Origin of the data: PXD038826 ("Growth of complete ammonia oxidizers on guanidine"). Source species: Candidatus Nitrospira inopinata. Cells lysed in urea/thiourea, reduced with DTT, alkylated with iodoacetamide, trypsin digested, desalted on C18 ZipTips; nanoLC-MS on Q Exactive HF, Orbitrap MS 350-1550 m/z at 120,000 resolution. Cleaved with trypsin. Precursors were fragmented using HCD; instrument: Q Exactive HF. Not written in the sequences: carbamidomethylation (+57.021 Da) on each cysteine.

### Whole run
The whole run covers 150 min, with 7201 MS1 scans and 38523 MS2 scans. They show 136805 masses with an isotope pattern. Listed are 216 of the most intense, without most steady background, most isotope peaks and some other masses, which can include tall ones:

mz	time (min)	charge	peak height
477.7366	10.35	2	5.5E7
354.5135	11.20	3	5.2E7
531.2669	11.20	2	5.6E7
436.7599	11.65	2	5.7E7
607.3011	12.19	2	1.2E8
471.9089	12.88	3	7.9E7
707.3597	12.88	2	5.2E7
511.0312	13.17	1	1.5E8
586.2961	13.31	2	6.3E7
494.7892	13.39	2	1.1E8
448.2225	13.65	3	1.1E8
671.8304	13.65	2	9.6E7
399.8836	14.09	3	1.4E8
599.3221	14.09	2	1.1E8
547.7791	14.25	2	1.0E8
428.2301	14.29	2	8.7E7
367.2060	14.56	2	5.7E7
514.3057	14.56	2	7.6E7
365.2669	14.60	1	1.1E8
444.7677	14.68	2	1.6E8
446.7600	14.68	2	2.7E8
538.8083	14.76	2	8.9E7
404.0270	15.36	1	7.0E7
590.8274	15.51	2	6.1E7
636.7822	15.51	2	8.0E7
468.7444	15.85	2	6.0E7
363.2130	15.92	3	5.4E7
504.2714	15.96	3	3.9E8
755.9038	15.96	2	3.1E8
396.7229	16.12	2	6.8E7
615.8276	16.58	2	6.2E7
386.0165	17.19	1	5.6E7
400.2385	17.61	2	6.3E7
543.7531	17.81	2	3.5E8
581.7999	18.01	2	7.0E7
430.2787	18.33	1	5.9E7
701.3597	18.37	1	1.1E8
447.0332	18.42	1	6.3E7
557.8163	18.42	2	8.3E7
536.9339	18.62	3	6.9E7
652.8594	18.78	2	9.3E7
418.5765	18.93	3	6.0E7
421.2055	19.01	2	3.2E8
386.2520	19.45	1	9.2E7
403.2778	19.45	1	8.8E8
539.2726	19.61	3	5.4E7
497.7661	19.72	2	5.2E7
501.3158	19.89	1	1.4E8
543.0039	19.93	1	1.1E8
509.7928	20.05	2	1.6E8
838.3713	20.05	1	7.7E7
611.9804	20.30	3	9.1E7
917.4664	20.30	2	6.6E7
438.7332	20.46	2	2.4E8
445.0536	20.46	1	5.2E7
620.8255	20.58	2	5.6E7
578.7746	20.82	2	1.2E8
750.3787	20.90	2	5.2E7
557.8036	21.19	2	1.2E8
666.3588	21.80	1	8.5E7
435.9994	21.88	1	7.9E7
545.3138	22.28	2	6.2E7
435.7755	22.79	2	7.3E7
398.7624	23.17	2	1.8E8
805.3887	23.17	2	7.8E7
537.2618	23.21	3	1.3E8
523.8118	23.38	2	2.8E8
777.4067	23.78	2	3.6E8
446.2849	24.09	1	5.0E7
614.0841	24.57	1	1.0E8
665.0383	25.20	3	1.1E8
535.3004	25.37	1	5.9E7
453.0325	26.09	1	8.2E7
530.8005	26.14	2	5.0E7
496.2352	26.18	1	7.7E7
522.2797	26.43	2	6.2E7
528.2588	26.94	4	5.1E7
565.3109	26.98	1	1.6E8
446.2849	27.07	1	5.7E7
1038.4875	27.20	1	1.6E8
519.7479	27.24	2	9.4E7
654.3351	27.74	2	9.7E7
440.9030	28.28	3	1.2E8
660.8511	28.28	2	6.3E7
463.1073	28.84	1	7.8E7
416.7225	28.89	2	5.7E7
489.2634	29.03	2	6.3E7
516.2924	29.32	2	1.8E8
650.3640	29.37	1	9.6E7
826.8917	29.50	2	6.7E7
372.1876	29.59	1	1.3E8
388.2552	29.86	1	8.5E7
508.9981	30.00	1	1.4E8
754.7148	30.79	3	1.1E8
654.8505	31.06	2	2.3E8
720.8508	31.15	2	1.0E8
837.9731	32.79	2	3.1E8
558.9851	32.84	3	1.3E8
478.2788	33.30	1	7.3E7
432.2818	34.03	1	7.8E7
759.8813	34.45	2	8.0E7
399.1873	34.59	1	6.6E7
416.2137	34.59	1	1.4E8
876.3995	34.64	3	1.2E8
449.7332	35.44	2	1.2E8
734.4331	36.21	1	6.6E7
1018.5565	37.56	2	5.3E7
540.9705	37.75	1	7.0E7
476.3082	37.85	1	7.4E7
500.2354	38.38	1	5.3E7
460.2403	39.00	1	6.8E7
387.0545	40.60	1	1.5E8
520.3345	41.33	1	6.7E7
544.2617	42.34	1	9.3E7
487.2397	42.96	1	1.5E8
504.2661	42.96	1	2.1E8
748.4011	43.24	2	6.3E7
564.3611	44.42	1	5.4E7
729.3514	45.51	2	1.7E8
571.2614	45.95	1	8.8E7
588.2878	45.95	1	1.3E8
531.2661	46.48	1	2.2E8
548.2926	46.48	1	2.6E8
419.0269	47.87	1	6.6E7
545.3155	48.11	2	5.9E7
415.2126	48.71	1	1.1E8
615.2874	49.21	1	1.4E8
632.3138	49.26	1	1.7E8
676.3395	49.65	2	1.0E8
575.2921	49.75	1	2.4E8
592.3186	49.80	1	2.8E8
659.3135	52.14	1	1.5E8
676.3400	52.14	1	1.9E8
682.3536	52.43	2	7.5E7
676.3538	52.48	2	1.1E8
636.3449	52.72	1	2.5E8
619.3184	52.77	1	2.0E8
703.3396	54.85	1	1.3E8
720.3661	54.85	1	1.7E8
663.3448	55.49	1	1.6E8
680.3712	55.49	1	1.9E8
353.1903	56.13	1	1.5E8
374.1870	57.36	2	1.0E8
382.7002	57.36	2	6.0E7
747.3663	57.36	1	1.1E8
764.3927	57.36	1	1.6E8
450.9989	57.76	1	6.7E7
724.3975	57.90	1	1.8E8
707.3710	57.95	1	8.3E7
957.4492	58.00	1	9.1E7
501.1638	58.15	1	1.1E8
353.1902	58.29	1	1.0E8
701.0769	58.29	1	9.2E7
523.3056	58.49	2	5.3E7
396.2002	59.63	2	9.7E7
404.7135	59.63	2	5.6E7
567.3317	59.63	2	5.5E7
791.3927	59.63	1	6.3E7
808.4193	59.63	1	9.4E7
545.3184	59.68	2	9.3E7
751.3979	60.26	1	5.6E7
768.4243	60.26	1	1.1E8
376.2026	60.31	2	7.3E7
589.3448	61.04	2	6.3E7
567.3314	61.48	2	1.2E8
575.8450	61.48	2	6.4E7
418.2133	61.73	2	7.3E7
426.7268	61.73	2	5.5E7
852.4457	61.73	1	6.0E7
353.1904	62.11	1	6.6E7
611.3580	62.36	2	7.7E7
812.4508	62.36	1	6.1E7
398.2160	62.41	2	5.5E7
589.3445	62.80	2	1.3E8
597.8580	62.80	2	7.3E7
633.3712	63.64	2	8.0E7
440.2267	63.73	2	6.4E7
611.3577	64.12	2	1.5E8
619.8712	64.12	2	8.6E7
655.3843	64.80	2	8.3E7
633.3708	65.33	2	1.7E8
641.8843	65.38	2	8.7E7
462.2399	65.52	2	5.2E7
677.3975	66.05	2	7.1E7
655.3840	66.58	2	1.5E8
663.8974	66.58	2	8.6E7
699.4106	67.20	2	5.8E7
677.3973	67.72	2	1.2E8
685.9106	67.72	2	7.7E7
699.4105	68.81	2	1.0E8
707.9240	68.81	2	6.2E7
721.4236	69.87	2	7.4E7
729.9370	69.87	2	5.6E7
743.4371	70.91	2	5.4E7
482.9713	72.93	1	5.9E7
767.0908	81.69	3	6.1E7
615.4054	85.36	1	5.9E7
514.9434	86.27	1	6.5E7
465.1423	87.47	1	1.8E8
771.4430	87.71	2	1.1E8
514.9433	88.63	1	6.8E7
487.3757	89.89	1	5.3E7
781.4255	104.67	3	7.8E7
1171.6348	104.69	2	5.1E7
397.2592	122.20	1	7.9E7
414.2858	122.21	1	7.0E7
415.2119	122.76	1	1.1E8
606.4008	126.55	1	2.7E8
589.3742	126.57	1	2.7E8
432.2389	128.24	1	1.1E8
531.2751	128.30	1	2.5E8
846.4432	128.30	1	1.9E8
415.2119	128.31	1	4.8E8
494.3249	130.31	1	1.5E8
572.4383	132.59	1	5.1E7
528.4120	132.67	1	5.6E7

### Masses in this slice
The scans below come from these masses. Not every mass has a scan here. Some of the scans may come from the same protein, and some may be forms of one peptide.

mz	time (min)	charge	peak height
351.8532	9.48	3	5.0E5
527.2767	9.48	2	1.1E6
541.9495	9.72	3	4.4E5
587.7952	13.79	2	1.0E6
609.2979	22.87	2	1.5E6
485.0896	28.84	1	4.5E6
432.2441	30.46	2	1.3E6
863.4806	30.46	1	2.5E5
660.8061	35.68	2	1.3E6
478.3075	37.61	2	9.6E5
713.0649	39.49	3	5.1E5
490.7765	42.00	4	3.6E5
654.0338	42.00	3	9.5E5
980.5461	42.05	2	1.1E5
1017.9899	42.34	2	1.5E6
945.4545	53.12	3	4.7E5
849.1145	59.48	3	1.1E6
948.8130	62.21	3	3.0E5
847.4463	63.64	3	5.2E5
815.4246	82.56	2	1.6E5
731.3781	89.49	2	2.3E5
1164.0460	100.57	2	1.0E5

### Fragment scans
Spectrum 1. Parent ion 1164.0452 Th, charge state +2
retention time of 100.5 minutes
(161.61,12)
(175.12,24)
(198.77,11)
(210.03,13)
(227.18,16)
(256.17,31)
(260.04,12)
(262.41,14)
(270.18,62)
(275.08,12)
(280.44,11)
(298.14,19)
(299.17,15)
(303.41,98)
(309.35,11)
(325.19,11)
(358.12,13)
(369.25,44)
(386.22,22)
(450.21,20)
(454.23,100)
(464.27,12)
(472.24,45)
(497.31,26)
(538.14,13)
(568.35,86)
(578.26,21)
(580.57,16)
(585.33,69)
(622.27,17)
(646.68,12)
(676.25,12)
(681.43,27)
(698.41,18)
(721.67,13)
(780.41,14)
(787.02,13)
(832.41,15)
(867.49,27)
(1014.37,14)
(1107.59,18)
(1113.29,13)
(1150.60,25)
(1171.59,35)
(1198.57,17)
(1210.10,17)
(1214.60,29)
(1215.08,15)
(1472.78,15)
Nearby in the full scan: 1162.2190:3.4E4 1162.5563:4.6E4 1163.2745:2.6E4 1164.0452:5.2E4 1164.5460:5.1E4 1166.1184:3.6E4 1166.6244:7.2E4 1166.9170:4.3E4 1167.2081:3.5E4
Best match: no reliable match

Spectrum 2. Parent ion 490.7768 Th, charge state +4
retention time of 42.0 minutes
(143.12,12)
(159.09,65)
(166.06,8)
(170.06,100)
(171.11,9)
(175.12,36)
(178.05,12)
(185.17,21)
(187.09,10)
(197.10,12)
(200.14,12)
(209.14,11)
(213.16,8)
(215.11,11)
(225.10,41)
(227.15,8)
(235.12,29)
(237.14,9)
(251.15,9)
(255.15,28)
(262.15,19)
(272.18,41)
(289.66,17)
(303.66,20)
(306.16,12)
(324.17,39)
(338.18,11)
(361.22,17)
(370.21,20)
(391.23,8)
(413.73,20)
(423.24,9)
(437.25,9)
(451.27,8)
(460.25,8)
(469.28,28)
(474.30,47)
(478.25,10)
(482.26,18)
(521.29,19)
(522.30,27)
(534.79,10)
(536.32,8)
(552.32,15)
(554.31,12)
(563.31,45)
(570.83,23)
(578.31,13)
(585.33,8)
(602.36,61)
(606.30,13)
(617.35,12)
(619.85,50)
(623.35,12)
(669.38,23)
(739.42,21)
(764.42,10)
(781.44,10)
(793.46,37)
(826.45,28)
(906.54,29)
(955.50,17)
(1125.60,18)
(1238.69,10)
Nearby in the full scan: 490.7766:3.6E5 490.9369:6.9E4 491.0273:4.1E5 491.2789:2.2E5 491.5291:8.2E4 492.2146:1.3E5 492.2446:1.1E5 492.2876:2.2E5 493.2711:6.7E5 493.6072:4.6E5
Best match: WIVSHVLGLESHQLVSR
Assignment confidence: very high
Peak labels:
ion	m/z
int(LG-CO)	143.12
W immonium	159.09
int(LG)	171.11
y1	175.12
int(IV-CO)	185.17
int(SH-CO)	197.10
int(HV-CO)	209.14
int(IV)	213.16
int(SH)	225.10
int(HV)	237.14
y2	262.15
a2	272.18
int(VSH-H2O)	306.16
int(VSH)	324.17
y3	361.22
y6^2+	370.21
y7^2+	413.73
int(VSHV)	423.24
int(IVSH)	437.25
y4	474.30
y8^2+	478.25
y14^3+	521.29
y9^2+	534.79
y15^3+	554.31
y10^2+	563.31
y5-NH3	585.33
y5	602.36
y11^2+	619.85
y12^2+	669.38
y6	739.42
y7	826.45
y8	955.50
y10	1125.60
y11	1238.69

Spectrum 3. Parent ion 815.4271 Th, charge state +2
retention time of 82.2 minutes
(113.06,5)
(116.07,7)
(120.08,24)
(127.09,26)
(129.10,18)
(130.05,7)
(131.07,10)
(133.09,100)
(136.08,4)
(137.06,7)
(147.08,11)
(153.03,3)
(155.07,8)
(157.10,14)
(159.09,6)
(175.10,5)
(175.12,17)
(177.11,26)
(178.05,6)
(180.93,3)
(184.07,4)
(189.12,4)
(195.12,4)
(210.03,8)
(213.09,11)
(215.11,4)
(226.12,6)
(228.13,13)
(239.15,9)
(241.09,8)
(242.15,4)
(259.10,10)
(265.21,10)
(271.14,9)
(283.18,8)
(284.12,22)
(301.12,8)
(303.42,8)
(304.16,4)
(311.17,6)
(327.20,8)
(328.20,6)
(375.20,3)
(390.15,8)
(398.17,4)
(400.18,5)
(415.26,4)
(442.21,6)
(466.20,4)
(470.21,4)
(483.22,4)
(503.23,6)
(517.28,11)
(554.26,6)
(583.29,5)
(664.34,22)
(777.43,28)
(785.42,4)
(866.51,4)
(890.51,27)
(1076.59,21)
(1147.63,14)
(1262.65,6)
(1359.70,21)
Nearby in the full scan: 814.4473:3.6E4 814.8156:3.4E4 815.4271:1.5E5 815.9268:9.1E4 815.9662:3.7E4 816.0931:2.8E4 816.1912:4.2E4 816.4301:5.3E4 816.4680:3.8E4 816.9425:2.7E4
Best match: [+43.0058]-LNPDAWLLFNVER
Assignment confidence: high
Peak labels:
ion	m/z
F immonium	120.08
a1	129.10
b1	157.10
W immonium	159.09
y1	175.12
b2	271.14
int(PDA)	284.12
y2	304.16
int(LFN)	375.20
int(NPDA)	398.17
b4-NH3	466.20
int(PDAW)	470.21
b4	483.22
y4	517.28
b5	554.26
int(PDAWL)	583.29
y5	664.34
y6	777.43
y7	890.51
y8	1076.59
y9	1147.63
y10	1262.65
y11	1359.70

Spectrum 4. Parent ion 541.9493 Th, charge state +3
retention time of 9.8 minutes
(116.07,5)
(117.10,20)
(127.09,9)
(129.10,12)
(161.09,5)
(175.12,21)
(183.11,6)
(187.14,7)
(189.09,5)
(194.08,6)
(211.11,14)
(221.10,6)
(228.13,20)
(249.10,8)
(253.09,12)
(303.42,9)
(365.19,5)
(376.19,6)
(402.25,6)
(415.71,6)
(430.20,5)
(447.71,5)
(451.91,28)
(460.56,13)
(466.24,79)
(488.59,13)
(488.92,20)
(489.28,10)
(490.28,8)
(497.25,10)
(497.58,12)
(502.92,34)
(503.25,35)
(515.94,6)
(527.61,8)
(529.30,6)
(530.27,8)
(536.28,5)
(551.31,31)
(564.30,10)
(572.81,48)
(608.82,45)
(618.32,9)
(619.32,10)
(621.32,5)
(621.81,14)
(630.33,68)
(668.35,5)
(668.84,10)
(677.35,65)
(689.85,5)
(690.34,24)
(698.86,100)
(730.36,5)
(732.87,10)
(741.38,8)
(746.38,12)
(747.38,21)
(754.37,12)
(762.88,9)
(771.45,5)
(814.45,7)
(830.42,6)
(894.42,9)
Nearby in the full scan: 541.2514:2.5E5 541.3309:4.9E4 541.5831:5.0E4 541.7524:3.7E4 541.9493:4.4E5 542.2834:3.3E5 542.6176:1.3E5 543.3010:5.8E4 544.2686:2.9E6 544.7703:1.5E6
Best match: VQHDSSRGPSK[+43.0058]GGIR
Assignment confidence: moderate
Peak labels:
ion	m/z
y1	175.12
b2-NH3	211.11
b2	228.13
b3	365.19
y4	402.25
y13^3+	466.24
y10^2+	529.30
precursor-NH3^3+	536.28
y11-NH3^2+	564.30
y11^2+	572.81
y12-H2O^2+	621.32
y12-NH3^2+	621.81
y12^2+	630.33
y13-H2O^2+	689.85
y13-NH3^2+	690.34
y13^2+	698.86
y14-NH3^2+	754.37
y14^2+	762.88
y8	814.45

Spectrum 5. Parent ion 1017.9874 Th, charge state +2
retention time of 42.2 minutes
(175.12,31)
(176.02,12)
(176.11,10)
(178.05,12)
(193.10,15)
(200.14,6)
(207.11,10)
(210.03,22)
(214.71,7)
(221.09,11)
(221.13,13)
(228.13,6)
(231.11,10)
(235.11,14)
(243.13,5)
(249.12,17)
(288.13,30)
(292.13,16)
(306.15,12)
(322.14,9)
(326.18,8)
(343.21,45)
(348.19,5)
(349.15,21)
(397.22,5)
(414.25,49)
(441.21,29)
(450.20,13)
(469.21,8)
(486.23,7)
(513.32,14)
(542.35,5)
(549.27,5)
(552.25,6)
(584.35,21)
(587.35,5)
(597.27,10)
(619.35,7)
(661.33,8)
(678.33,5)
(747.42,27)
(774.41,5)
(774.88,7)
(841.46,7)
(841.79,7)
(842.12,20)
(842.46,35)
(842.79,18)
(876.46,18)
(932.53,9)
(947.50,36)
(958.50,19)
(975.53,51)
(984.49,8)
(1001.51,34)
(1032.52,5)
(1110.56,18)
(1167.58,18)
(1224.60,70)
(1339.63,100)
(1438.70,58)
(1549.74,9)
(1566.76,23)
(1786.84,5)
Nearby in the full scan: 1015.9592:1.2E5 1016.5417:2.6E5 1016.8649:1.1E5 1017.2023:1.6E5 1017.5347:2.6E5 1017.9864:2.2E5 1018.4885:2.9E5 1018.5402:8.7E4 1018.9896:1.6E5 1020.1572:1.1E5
Best match: FTGYQVDGGYAEYAVAPAR
Assignment confidence: very high
Peak labels:
ion	m/z
y1	175.12
int(GY-CO)	193.10
int(QV-CO)	200.14
int(YA-CO)	207.11
int(GY)	221.09
a2	221.13
int(QV)	228.13
b2-H2O	231.11
int(YA)	235.11
b2	249.12
b3-H2O	288.13
int(YQ)	292.13
b3	306.15
int(TGY)	322.14
y3-NH3	326.18
y3	343.21
int(GYQ)	349.15
y4-NH3	397.22
y4	414.25
a4	441.21
int(TGYQ)	450.20
b4	469.21
y5	513.32
y6	584.35
b5	597.27
b6-H2O	678.33
y7	747.42
y15-H2O^2+	774.88
y8	876.46
y9	947.50
y10	1110.56
y11	1167.58
y12	1224.60
y13	1339.63
y14	1438.70
y15-NH3	1549.74
y15	1566.76
y17	1786.84

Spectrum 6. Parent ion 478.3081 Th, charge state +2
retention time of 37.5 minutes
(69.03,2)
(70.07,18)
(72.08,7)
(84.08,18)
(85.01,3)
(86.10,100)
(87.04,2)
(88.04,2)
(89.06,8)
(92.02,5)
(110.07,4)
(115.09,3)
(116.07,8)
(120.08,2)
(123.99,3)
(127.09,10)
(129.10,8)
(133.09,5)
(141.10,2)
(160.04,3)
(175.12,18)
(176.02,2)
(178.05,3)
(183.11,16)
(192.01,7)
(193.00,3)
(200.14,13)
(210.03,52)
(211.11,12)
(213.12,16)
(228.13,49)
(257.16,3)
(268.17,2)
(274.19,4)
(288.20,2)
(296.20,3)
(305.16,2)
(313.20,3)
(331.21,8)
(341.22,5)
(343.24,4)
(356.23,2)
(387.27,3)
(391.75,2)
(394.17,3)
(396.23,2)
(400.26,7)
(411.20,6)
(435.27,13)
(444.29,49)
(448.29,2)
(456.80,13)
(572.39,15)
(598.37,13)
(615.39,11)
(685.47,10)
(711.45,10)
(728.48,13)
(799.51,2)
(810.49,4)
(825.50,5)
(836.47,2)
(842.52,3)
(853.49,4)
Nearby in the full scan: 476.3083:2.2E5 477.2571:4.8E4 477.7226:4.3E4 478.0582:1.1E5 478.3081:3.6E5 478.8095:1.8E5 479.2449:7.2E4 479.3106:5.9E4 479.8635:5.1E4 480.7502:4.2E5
Best match: LNLK[+43.0058]GLVR
Assignment confidence: high
Peak labels:
ion	m/z
V immonium	72.08
L/I immonium	86.10
y1	175.12
a2	200.14
b2-NH3	211.11
b2	228.13
y2-NH3	257.16
y2	274.19
b3	341.22
y6-NH3^2+	356.23
y3	387.27
y4	444.29
y5-NH3	598.37
y5	615.39
y6-NH3	711.45
y6	728.48
y7-NH3	825.50
y7	842.52

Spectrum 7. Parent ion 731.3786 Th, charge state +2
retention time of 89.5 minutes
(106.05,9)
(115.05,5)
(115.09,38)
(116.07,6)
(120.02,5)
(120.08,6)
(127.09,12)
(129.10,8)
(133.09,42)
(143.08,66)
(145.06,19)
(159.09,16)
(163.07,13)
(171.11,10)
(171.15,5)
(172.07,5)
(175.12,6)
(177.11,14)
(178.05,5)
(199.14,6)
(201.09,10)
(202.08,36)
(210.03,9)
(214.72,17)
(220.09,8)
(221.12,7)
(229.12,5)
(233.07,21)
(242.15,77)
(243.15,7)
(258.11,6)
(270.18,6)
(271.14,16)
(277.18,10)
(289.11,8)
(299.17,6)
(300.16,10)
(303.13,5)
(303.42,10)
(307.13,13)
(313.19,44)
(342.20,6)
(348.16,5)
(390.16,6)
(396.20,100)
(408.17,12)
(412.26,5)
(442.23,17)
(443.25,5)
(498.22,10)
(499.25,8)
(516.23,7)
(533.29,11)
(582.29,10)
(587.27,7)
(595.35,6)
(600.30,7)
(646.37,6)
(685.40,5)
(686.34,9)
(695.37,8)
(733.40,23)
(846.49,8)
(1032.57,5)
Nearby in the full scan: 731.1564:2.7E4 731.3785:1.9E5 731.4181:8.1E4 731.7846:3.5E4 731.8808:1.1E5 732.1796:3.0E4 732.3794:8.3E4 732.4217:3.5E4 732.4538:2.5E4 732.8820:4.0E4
Best match: [+43.0058]-VVAEGTLDLLTSGGS
Assignment confidence: high
Peak labels:
ion	m/z
y1	106.05
int(GG)	115.05
a1	115.09
b1	143.08
y2-H2O	145.06
y2	163.07
int(VA)	171.11
int(AE)	201.09
y3-H2O	202.08
y3	220.09
int(LD)	229.12
b2	242.15
int(AEG)	258.11
y4-H2O	289.11
int(VAE)	300.16
int(TSGG)	303.13
y4	307.13
b3	313.19
int(LDL)	342.20
y5-H2O	390.16
y5	408.17
b4	442.23
int(TLDL)	443.25
b5	499.25
b6-H2O	582.29
b6	600.30
b7-H2O	695.37

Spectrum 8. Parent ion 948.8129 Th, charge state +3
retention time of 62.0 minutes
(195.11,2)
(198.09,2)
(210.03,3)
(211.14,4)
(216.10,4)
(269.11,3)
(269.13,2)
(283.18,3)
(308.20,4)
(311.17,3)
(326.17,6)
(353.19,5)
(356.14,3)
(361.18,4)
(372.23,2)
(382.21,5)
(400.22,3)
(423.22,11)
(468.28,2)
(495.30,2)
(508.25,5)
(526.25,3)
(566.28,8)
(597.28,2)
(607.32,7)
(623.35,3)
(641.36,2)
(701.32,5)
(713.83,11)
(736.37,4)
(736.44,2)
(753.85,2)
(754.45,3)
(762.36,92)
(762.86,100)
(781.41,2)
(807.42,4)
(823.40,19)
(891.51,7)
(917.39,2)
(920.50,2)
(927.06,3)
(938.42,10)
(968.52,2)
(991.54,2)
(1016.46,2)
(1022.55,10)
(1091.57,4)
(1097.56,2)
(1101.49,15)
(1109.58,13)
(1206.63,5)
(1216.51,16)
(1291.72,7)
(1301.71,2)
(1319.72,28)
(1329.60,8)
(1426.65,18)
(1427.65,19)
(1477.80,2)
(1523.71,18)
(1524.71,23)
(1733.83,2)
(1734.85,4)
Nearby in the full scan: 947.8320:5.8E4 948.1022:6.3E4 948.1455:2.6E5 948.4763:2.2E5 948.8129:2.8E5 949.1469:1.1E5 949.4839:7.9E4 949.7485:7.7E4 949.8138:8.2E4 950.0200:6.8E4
Best match: GGTLALAGIHMSPIPPLDYDSEVFGER isolated at M+2
Assignment confidence: very high
Peak labels:
ion	m/z
int(PP)	195.11
b3-H2O	198.09
int(PI)	211.14
b3	216.10
int(HM)	269.11
int(PIP)	308.20
b4-H2O	311.17
int(PLD)	326.17
int(HMS)	356.14
y3	361.18
a5	372.23
b5-H2O	382.21
b5	400.22
int(PPLD)	423.22
b6-H2O	495.30
y4	508.25
y5	607.32
b8-H2O	623.35
b8	641.36
int(PPLDYD)	701.32
y12^2+	713.83
b9-H2O	736.44
y13-NH3^2+	753.85
b9	754.45
y13^2+	762.36
y13^2+ iso1	762.86
y7	823.40
b10	891.51
y8	938.42
b11	1022.55
b12-H2O	1091.57
y9	1101.49
b12	1109.58
b13	1206.63
y10	1216.51
a14	1291.72
b14-H2O	1301.71
b14	1319.72
y11	1329.60
y12	1426.65
y12 iso1	1427.65
y13	1523.71
y13 iso1	1524.71
y15	1733.83

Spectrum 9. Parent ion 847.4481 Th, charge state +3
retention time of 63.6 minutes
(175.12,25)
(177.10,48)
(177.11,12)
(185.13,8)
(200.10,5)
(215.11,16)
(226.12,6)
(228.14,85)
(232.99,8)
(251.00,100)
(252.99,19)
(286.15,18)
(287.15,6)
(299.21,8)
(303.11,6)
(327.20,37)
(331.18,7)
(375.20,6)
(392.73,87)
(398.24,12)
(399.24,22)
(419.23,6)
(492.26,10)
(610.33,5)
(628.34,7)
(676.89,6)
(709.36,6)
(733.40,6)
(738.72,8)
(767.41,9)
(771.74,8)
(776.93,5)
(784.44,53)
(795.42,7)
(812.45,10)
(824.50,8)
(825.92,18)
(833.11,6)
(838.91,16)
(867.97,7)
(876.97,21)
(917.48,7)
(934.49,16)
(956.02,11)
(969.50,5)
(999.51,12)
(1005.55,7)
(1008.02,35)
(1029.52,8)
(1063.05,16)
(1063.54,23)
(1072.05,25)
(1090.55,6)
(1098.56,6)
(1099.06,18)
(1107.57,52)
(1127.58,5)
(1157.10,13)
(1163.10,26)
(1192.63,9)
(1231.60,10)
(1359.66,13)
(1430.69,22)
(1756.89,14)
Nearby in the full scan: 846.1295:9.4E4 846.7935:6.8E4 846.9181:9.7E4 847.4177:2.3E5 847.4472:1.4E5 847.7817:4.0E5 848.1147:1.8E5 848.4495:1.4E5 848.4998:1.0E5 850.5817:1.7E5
Best match: [+43.0058]-LAVAQFDEAAEALRLDPNLRER
Assignment confidence: high
Peak labels:
ion	m/z
y1	175.12
int(AL)	185.13
int(AQ)	200.10
b2	228.14
y2-H2O	286.15
a3	299.21
b3	327.20
y6^2+	392.73
b4	398.24
int(LRE)	399.24
int(PNLRE)	610.33
y11^2+	676.89
y19^3+	738.72
y6-NH3	767.41
y20^3+	771.74
y13^2+	776.93
y6	784.44
y21^3+	795.42
y14^2+	812.45
y15-H2O^2+	867.97
y15^2+	876.97
y16^2+	934.49
y17-NH3^2+	999.51
y17^2+	1008.02
y18-H2O^2+	1063.05
y18-NH3^2+	1063.54
y18^2+	1072.05
y19-H2O^2+	1098.56
y19-NH3^2+	1099.06
y19^2+	1107.57
y20^2+	1157.10
y21^2+	1192.63
b16	1756.89

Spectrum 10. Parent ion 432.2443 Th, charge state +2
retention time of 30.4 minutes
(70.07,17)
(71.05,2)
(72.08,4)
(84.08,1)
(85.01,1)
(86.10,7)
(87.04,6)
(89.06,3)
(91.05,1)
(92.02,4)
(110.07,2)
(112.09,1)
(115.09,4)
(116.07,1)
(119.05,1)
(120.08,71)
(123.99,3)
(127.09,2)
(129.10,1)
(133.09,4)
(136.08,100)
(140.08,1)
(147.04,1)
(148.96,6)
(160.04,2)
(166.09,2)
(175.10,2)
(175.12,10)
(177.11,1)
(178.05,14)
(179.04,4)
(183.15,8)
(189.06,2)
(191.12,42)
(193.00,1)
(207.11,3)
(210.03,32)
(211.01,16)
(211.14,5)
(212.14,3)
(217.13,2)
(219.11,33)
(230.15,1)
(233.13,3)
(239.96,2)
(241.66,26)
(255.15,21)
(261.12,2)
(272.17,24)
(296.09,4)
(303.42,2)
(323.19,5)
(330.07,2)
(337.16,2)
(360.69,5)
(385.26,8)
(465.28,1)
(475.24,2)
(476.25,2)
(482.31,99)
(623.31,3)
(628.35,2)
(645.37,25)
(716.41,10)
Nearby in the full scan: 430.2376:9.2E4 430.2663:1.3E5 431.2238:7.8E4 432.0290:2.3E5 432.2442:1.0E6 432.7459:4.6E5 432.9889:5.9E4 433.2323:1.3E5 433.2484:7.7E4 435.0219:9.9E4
Best match: FAYPIPR
Assignment confidence: very high
Peak labels:
ion	m/z
P immonium	70.07
L/I immonium	86.10
R-NH3 immonium	112.09
F immonium	120.08
Y immonium	136.08
y1	175.12
int(PI-CO)	183.15
a2	191.12
int(PI)	211.14
b2	219.11
int(YP-CO)	233.13
y4^2+	241.66
y2-NH3	255.15
int(YP)	261.12
y2	272.17
y5^2+	323.19
y3	385.26
y4-NH3	465.28
y4	482.31
y5-NH3	628.35
y5	645.37
y6	716.41

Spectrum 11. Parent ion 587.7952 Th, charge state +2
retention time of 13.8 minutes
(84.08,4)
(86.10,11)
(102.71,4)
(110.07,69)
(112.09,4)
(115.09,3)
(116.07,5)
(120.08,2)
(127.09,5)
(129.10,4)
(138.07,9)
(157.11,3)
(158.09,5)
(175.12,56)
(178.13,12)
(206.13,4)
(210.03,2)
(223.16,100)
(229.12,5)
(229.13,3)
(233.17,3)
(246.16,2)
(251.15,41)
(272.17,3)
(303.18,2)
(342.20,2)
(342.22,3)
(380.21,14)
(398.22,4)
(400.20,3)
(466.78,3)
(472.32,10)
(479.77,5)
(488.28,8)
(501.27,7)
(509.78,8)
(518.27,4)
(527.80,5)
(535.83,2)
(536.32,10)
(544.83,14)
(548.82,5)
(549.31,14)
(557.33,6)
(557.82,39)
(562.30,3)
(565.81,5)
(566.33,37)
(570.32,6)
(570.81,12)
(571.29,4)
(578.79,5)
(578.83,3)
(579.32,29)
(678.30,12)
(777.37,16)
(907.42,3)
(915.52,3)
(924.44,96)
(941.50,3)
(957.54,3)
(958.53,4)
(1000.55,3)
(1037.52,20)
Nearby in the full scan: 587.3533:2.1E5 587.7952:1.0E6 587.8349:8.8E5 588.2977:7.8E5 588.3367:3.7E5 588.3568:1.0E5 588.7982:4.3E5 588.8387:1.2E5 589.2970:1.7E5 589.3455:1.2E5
Best match: HIFVCTNQR
Assignment confidence: very high
Peak labels:
ion	m/z
L/I immonium	86.10
H immonium	110.07
R-NH3 immonium	112.09
F immonium	120.08
y1-H2O	157.11
y1-NH3	158.09
y1	175.12
a2	223.16
b2	251.15
y2	303.18
b3-H2O	380.21
b3	398.22
y3-NH3	400.20
y4	518.27
precursor-H2O^2+	578.79
y5	678.30
y6	777.37
y7-NH3	907.42
y7	924.44
y8	1037.52

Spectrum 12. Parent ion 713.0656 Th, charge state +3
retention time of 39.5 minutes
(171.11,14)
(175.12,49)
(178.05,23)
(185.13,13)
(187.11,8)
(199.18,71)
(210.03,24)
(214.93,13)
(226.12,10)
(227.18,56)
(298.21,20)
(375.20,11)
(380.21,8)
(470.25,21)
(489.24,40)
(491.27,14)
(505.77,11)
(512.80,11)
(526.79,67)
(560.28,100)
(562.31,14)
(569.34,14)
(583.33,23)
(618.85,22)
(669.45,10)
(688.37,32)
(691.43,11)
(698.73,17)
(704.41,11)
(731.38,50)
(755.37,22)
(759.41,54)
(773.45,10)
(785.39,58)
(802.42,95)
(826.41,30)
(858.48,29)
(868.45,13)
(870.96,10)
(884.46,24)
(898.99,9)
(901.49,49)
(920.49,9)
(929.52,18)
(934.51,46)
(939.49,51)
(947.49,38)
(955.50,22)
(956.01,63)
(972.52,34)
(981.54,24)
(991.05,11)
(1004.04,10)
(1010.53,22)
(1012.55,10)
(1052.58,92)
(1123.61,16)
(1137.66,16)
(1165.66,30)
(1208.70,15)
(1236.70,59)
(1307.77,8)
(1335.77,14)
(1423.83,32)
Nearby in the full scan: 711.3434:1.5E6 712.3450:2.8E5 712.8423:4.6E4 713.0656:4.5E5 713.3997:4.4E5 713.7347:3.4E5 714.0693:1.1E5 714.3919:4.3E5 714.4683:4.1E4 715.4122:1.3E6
Best match: ILAVDRSPEALAVAK[+43.0058]ANAER
Assignment confidence: high
Peak labels:
ion	m/z
int(AV)	171.11
y1	175.12
int(LA)	185.13
a2	199.18
b2	227.18
b3	298.21
y3	375.20
y4	489.24
b9^2+	491.27
b10^2+	526.79
y5	560.28
b11^2+	583.33
b12^2+	618.85
y6	731.38
y7-NH3	785.39
y7	802.42
y16^2+	870.96
y8-NH3	884.46
y8	901.49
y17^2+	920.49
y18-NH3^2+	947.49
y9-NH3	955.50
y18^2+	956.01
y9	972.52
b9	981.54
y19-NH3^2+	1004.04
y19^2+	1012.55
b10	1052.58
a11	1137.66
b11	1165.66
a12	1208.70
b12	1236.70
a13	1307.77
b13	1335.77

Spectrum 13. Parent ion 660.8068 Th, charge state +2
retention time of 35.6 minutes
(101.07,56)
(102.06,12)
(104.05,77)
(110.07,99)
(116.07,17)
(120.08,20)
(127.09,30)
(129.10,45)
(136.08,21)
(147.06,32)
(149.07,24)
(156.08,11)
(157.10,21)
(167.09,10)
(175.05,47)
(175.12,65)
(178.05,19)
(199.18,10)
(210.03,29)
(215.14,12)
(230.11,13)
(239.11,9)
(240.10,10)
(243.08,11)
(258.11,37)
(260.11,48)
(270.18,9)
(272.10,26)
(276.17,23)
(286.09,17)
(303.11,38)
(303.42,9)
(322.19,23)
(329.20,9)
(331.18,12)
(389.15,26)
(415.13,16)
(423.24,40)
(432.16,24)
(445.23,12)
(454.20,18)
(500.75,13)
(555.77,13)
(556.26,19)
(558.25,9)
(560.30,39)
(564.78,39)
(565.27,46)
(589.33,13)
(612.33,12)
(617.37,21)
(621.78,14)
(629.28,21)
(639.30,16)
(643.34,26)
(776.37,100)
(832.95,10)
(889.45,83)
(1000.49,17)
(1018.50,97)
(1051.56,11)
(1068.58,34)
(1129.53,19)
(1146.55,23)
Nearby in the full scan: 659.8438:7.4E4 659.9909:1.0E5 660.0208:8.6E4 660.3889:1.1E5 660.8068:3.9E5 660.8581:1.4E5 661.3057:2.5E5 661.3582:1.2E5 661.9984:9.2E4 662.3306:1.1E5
Best match: [+43.0058]-MQELDTHTFR
Assignment confidence: high
Peak labels:
ion	m/z
Q immonium	101.07
E immonium	102.06
M immonium	104.05
H immonium	110.07
F immonium	120.08
a1	147.06
b1	175.05
y1	175.12
int(QE-CO)	230.11
int(TH)	239.11
int(QE-H2O)	240.10
int(QE)	258.11
b2-NH3	286.09
b2	303.11
y2	322.19
y5^2+	331.18
b3-NH3	415.13
y3	423.24
b3	432.16
y7^2+	445.23
y8-H2O^2+	500.75
y4	560.30
y9-H2O^2+	564.78
y9-NH3^2+	565.27
y6	776.37
y7	889.45
y8-H2O	1000.49
y8	1018.50
y9-NH3	1129.53
y9	1146.55

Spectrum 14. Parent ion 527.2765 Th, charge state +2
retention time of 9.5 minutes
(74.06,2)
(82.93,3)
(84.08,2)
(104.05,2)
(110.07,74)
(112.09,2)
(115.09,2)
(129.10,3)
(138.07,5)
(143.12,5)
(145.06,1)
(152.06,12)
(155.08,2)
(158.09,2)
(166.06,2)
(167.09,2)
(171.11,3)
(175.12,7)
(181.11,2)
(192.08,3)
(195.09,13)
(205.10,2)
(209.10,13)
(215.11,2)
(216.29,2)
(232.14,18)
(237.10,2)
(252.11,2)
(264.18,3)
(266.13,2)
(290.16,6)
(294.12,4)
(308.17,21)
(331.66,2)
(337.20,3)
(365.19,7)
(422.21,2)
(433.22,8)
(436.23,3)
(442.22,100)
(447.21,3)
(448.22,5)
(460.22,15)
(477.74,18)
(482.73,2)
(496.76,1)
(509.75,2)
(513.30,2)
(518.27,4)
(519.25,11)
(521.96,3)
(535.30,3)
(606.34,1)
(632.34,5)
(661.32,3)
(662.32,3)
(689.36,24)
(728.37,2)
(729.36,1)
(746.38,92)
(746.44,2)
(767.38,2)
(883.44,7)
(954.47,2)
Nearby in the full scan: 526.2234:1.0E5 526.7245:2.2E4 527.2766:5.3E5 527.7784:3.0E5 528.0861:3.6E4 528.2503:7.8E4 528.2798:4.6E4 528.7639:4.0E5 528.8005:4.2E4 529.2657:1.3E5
Best match: VAHGGLASEGR
Assignment confidence: very high
Peak labels:
ion	m/z
H immonium	110.07
R-NH3 immonium	112.09
a2	143.12
y1-NH3	158.09
int(HG-CO)	167.09
b2	171.11
y1	175.12
int(AH-CO)	181.11
int(HG)	195.09
int(AH)	209.10
y2-NH3	215.11
y2	232.14
int(HGG)	252.11
int(AHG)	266.13
b3-H2O	290.16
b3	308.17
a4	337.20
b4	365.19
b5	422.21
y9-H2O^2+	433.22
y9^2+	442.22
y4	448.22
y10^2+	477.74
precursor-H2O^2+	518.27
y5	519.25
b6	535.30
b7	606.34
y6	632.34
y7	689.36
y8-H2O	728.37
y8-NH3	729.36
y8	746.38
y9	883.44
y10	954.47

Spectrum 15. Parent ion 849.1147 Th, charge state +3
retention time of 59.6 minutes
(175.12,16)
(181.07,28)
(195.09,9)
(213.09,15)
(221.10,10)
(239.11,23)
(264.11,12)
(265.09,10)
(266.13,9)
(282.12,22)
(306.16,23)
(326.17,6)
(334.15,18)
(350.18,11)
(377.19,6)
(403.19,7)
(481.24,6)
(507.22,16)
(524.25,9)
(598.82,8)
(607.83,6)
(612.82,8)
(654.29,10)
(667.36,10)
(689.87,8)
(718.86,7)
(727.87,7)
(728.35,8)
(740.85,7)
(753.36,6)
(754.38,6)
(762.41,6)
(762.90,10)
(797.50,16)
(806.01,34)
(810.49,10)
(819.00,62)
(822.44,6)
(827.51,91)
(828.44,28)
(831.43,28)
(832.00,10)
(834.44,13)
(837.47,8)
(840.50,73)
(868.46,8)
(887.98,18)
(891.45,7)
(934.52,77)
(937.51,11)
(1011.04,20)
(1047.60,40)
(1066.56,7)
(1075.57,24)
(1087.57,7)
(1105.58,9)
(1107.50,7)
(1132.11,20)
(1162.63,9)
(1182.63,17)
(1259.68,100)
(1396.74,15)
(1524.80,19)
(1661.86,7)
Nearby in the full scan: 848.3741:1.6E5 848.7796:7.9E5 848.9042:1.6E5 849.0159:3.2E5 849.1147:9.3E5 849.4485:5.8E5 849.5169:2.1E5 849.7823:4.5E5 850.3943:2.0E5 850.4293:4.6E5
Best match: unidentified

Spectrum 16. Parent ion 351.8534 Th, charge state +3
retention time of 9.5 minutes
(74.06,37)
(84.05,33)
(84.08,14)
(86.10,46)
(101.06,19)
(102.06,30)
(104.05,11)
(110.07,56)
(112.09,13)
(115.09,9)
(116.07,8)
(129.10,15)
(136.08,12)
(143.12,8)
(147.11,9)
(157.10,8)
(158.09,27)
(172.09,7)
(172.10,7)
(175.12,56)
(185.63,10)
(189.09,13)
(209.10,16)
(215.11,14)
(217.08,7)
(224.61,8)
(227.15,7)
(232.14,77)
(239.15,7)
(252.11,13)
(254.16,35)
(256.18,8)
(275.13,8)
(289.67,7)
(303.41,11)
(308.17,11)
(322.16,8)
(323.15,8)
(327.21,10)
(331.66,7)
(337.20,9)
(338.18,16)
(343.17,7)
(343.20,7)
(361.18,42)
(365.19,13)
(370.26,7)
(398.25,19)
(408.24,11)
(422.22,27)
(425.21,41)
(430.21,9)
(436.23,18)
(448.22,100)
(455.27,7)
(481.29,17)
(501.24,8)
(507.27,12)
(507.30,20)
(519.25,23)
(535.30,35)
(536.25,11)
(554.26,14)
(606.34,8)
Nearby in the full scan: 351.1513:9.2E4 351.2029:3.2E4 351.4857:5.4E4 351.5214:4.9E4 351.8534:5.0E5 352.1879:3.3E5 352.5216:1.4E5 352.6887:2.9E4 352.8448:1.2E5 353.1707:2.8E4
The same neutral mass as scan 14, at another charge and at about the same time. Recurring here: scan 14's b4, b5, b6, b7, y1, y2, y4 and y5.
Best match: VAHGGLASEGR
Assignment confidence: very high
Peak labels:
ion	m/z
E-H2O immonium	84.05
L/I immonium	86.10
E immonium	102.06
H immonium	110.07
R-NH3 immonium	112.09
a2	143.12
y1-NH3	158.09
y3-H2O^2+	172.09
y1	175.12
int(SE-CO)	189.09
int(AH)	209.10
y2-NH3	215.11
int(SE)	217.08
y4^2+	224.61
y2	232.14
int(HGG)	252.11
b3	308.17
int(AHGG)	323.15
a4	337.20
b8-H2O^2+	338.18
y3-H2O	343.17
y3	361.18
b4	365.19
b5	422.22
y4-H2O	430.21
y4	448.22
y5-H2O	501.24
a6	507.30
y5	519.25
b6	535.30
b7	606.34

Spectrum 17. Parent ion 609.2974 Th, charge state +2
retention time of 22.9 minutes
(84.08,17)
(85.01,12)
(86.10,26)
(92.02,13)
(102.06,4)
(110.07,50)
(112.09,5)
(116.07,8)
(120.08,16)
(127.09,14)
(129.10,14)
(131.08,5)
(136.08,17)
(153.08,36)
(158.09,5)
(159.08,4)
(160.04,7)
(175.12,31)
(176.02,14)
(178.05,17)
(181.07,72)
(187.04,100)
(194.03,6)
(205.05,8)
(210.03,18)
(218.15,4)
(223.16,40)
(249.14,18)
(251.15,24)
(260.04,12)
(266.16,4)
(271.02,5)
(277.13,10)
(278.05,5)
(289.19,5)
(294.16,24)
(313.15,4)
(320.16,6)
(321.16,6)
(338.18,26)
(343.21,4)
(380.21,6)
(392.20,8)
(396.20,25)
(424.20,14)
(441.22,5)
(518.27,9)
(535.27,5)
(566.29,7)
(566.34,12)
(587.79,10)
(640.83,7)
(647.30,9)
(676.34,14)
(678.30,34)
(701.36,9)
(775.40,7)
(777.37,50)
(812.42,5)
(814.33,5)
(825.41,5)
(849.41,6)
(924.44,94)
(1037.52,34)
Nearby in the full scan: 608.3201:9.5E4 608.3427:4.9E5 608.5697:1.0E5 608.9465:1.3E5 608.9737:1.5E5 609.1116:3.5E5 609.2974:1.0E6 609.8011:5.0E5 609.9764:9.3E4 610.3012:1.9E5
Against scan 11, the neutral mass is about 43.00 Da heavier. The peaks in common include that scan's y1, y4, y5, y6, y7 and y8. Moved by the same mass: that scan's b2 to 294.16, b3 to 441.22.
Best match: [+43.0058]-HIFVCTNQR
Assignment confidence: high
Peak labels:
ion	m/z
L/I immonium	86.10
H immonium	110.07
R-NH3 immonium	112.09
F immonium	120.08
a1	153.08
y1-NH3	158.09
y1	175.12
b1	181.07
a2	266.16
b2	294.16
b3	441.22
y4	518.27
y5	678.30
y6	777.37
y7	924.44
y8	1037.52

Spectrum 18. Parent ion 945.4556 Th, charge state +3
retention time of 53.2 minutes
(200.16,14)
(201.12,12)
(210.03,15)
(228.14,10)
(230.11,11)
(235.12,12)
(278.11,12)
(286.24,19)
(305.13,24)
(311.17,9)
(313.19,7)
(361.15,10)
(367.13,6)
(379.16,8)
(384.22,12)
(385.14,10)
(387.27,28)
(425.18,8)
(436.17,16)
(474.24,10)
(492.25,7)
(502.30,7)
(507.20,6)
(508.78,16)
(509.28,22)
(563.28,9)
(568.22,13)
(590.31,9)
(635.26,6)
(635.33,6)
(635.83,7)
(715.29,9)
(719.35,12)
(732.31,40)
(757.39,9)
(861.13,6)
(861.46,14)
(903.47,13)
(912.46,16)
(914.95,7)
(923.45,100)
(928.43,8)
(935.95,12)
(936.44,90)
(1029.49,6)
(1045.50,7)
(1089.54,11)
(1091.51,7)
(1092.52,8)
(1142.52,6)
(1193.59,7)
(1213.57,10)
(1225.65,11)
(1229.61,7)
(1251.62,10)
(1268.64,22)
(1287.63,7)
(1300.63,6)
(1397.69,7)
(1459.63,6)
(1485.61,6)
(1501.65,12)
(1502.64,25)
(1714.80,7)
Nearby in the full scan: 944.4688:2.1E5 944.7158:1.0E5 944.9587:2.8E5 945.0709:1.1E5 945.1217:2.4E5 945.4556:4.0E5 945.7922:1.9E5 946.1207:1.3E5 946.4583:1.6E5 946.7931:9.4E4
Best match: none found

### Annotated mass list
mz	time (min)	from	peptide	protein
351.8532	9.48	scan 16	VAHGGLASEGR	Uncharacterized protein (A0A0S4KY45)
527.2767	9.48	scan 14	VAHGGLASEGR	Uncharacterized protein (A0A0S4KY45)
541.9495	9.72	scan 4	VQHDSSRGPSK[+43.0058]GGIR (uncertain)	gdhA, if the peptide is right
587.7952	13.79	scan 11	HIFVCTNQR	Ferredoxin, 2Fe-2S (A0A0S4KUW2)
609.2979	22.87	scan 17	[+43.0058]-HIFVCTNQR	Ferredoxin, 2Fe-2S (A0A0S4KUW2)
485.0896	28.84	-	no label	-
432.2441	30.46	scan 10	FAYPIPR	adhA
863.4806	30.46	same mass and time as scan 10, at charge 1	FAYPIPR	adhA
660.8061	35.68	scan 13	[+43.0058]-MQELDTHTFR	gdhA
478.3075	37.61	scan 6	LNLK[+43.0058]GLVR	Ferredoxin, 2Fe-2S (A0A0S4KUW2)
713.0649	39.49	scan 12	ILAVDRSPEALAVAK[+43.0058]ANAER	prmC
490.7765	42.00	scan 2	WIVSHVLGLESHQLVSR	prmC
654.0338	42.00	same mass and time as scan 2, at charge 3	WIVSHVLGLESHQLVSR	prmC
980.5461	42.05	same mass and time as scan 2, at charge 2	WIVSHVLGLESHQLVSR	prmC
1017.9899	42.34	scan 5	FTGYQVDGGYAEYAVAPAR	adhA
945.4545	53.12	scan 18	no label	-
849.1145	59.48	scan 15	no label	-
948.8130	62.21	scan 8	GGTLALAGIHMSPIPPLDYDSEVFGER isolated at M+2	adhA
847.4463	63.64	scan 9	[+43.0058]-LAVAQFDEAAEALRLDPNLRER	gdhA
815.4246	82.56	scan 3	[+43.0058]-LNPDAWLLFNVER	Uncharacterized protein (A0A0S4KY45)
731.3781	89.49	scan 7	[+43.0058]-VVAEGTLDLLTSGGS	Uncharacterized protein (A0A0S4KY45)
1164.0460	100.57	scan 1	no label	-

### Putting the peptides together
- Scans 2 and 12: 2 peptides of Release factor glutamine methyltransferase (prmC, A0A0S4KKZ5, Candidatus Nitrospira). These scans cover residues 32-48 and 143-162 of its 291 residues.
- Scans 3, 7, 14 and 16: 3 peptides of Uncharacterized protein (NITINOP_3198, A0A0S4KY45, Candidatus Nitrospira). These scans cover residues 275-298 and 501-515 of its 515 residues.
- Scans 5, 8 and 10: 3 peptides of alcohol dehydrogenase (adhA, A0A0S4KW43, Candidatus Nitrospira). These scans cover residues 114-139 and 249-275 of its 336 residues.
- Scans 6, 11 and 17: 2 peptides of Ferredoxin, 2Fe-2S (NITINOP_3223, A0A0S4KUW2, Candidatus Nitrospira). These scans cover residues 7-15 and 43-50 of its 117 residues.
- Scans 9 and 13: 2 peptides of Glutamate dehydrogenase (gdhA, A0A0S4KV11, Candidatus Nitrospira). These scans cover residues 1-32 of its 418 residues. Scan 4 may belong here too.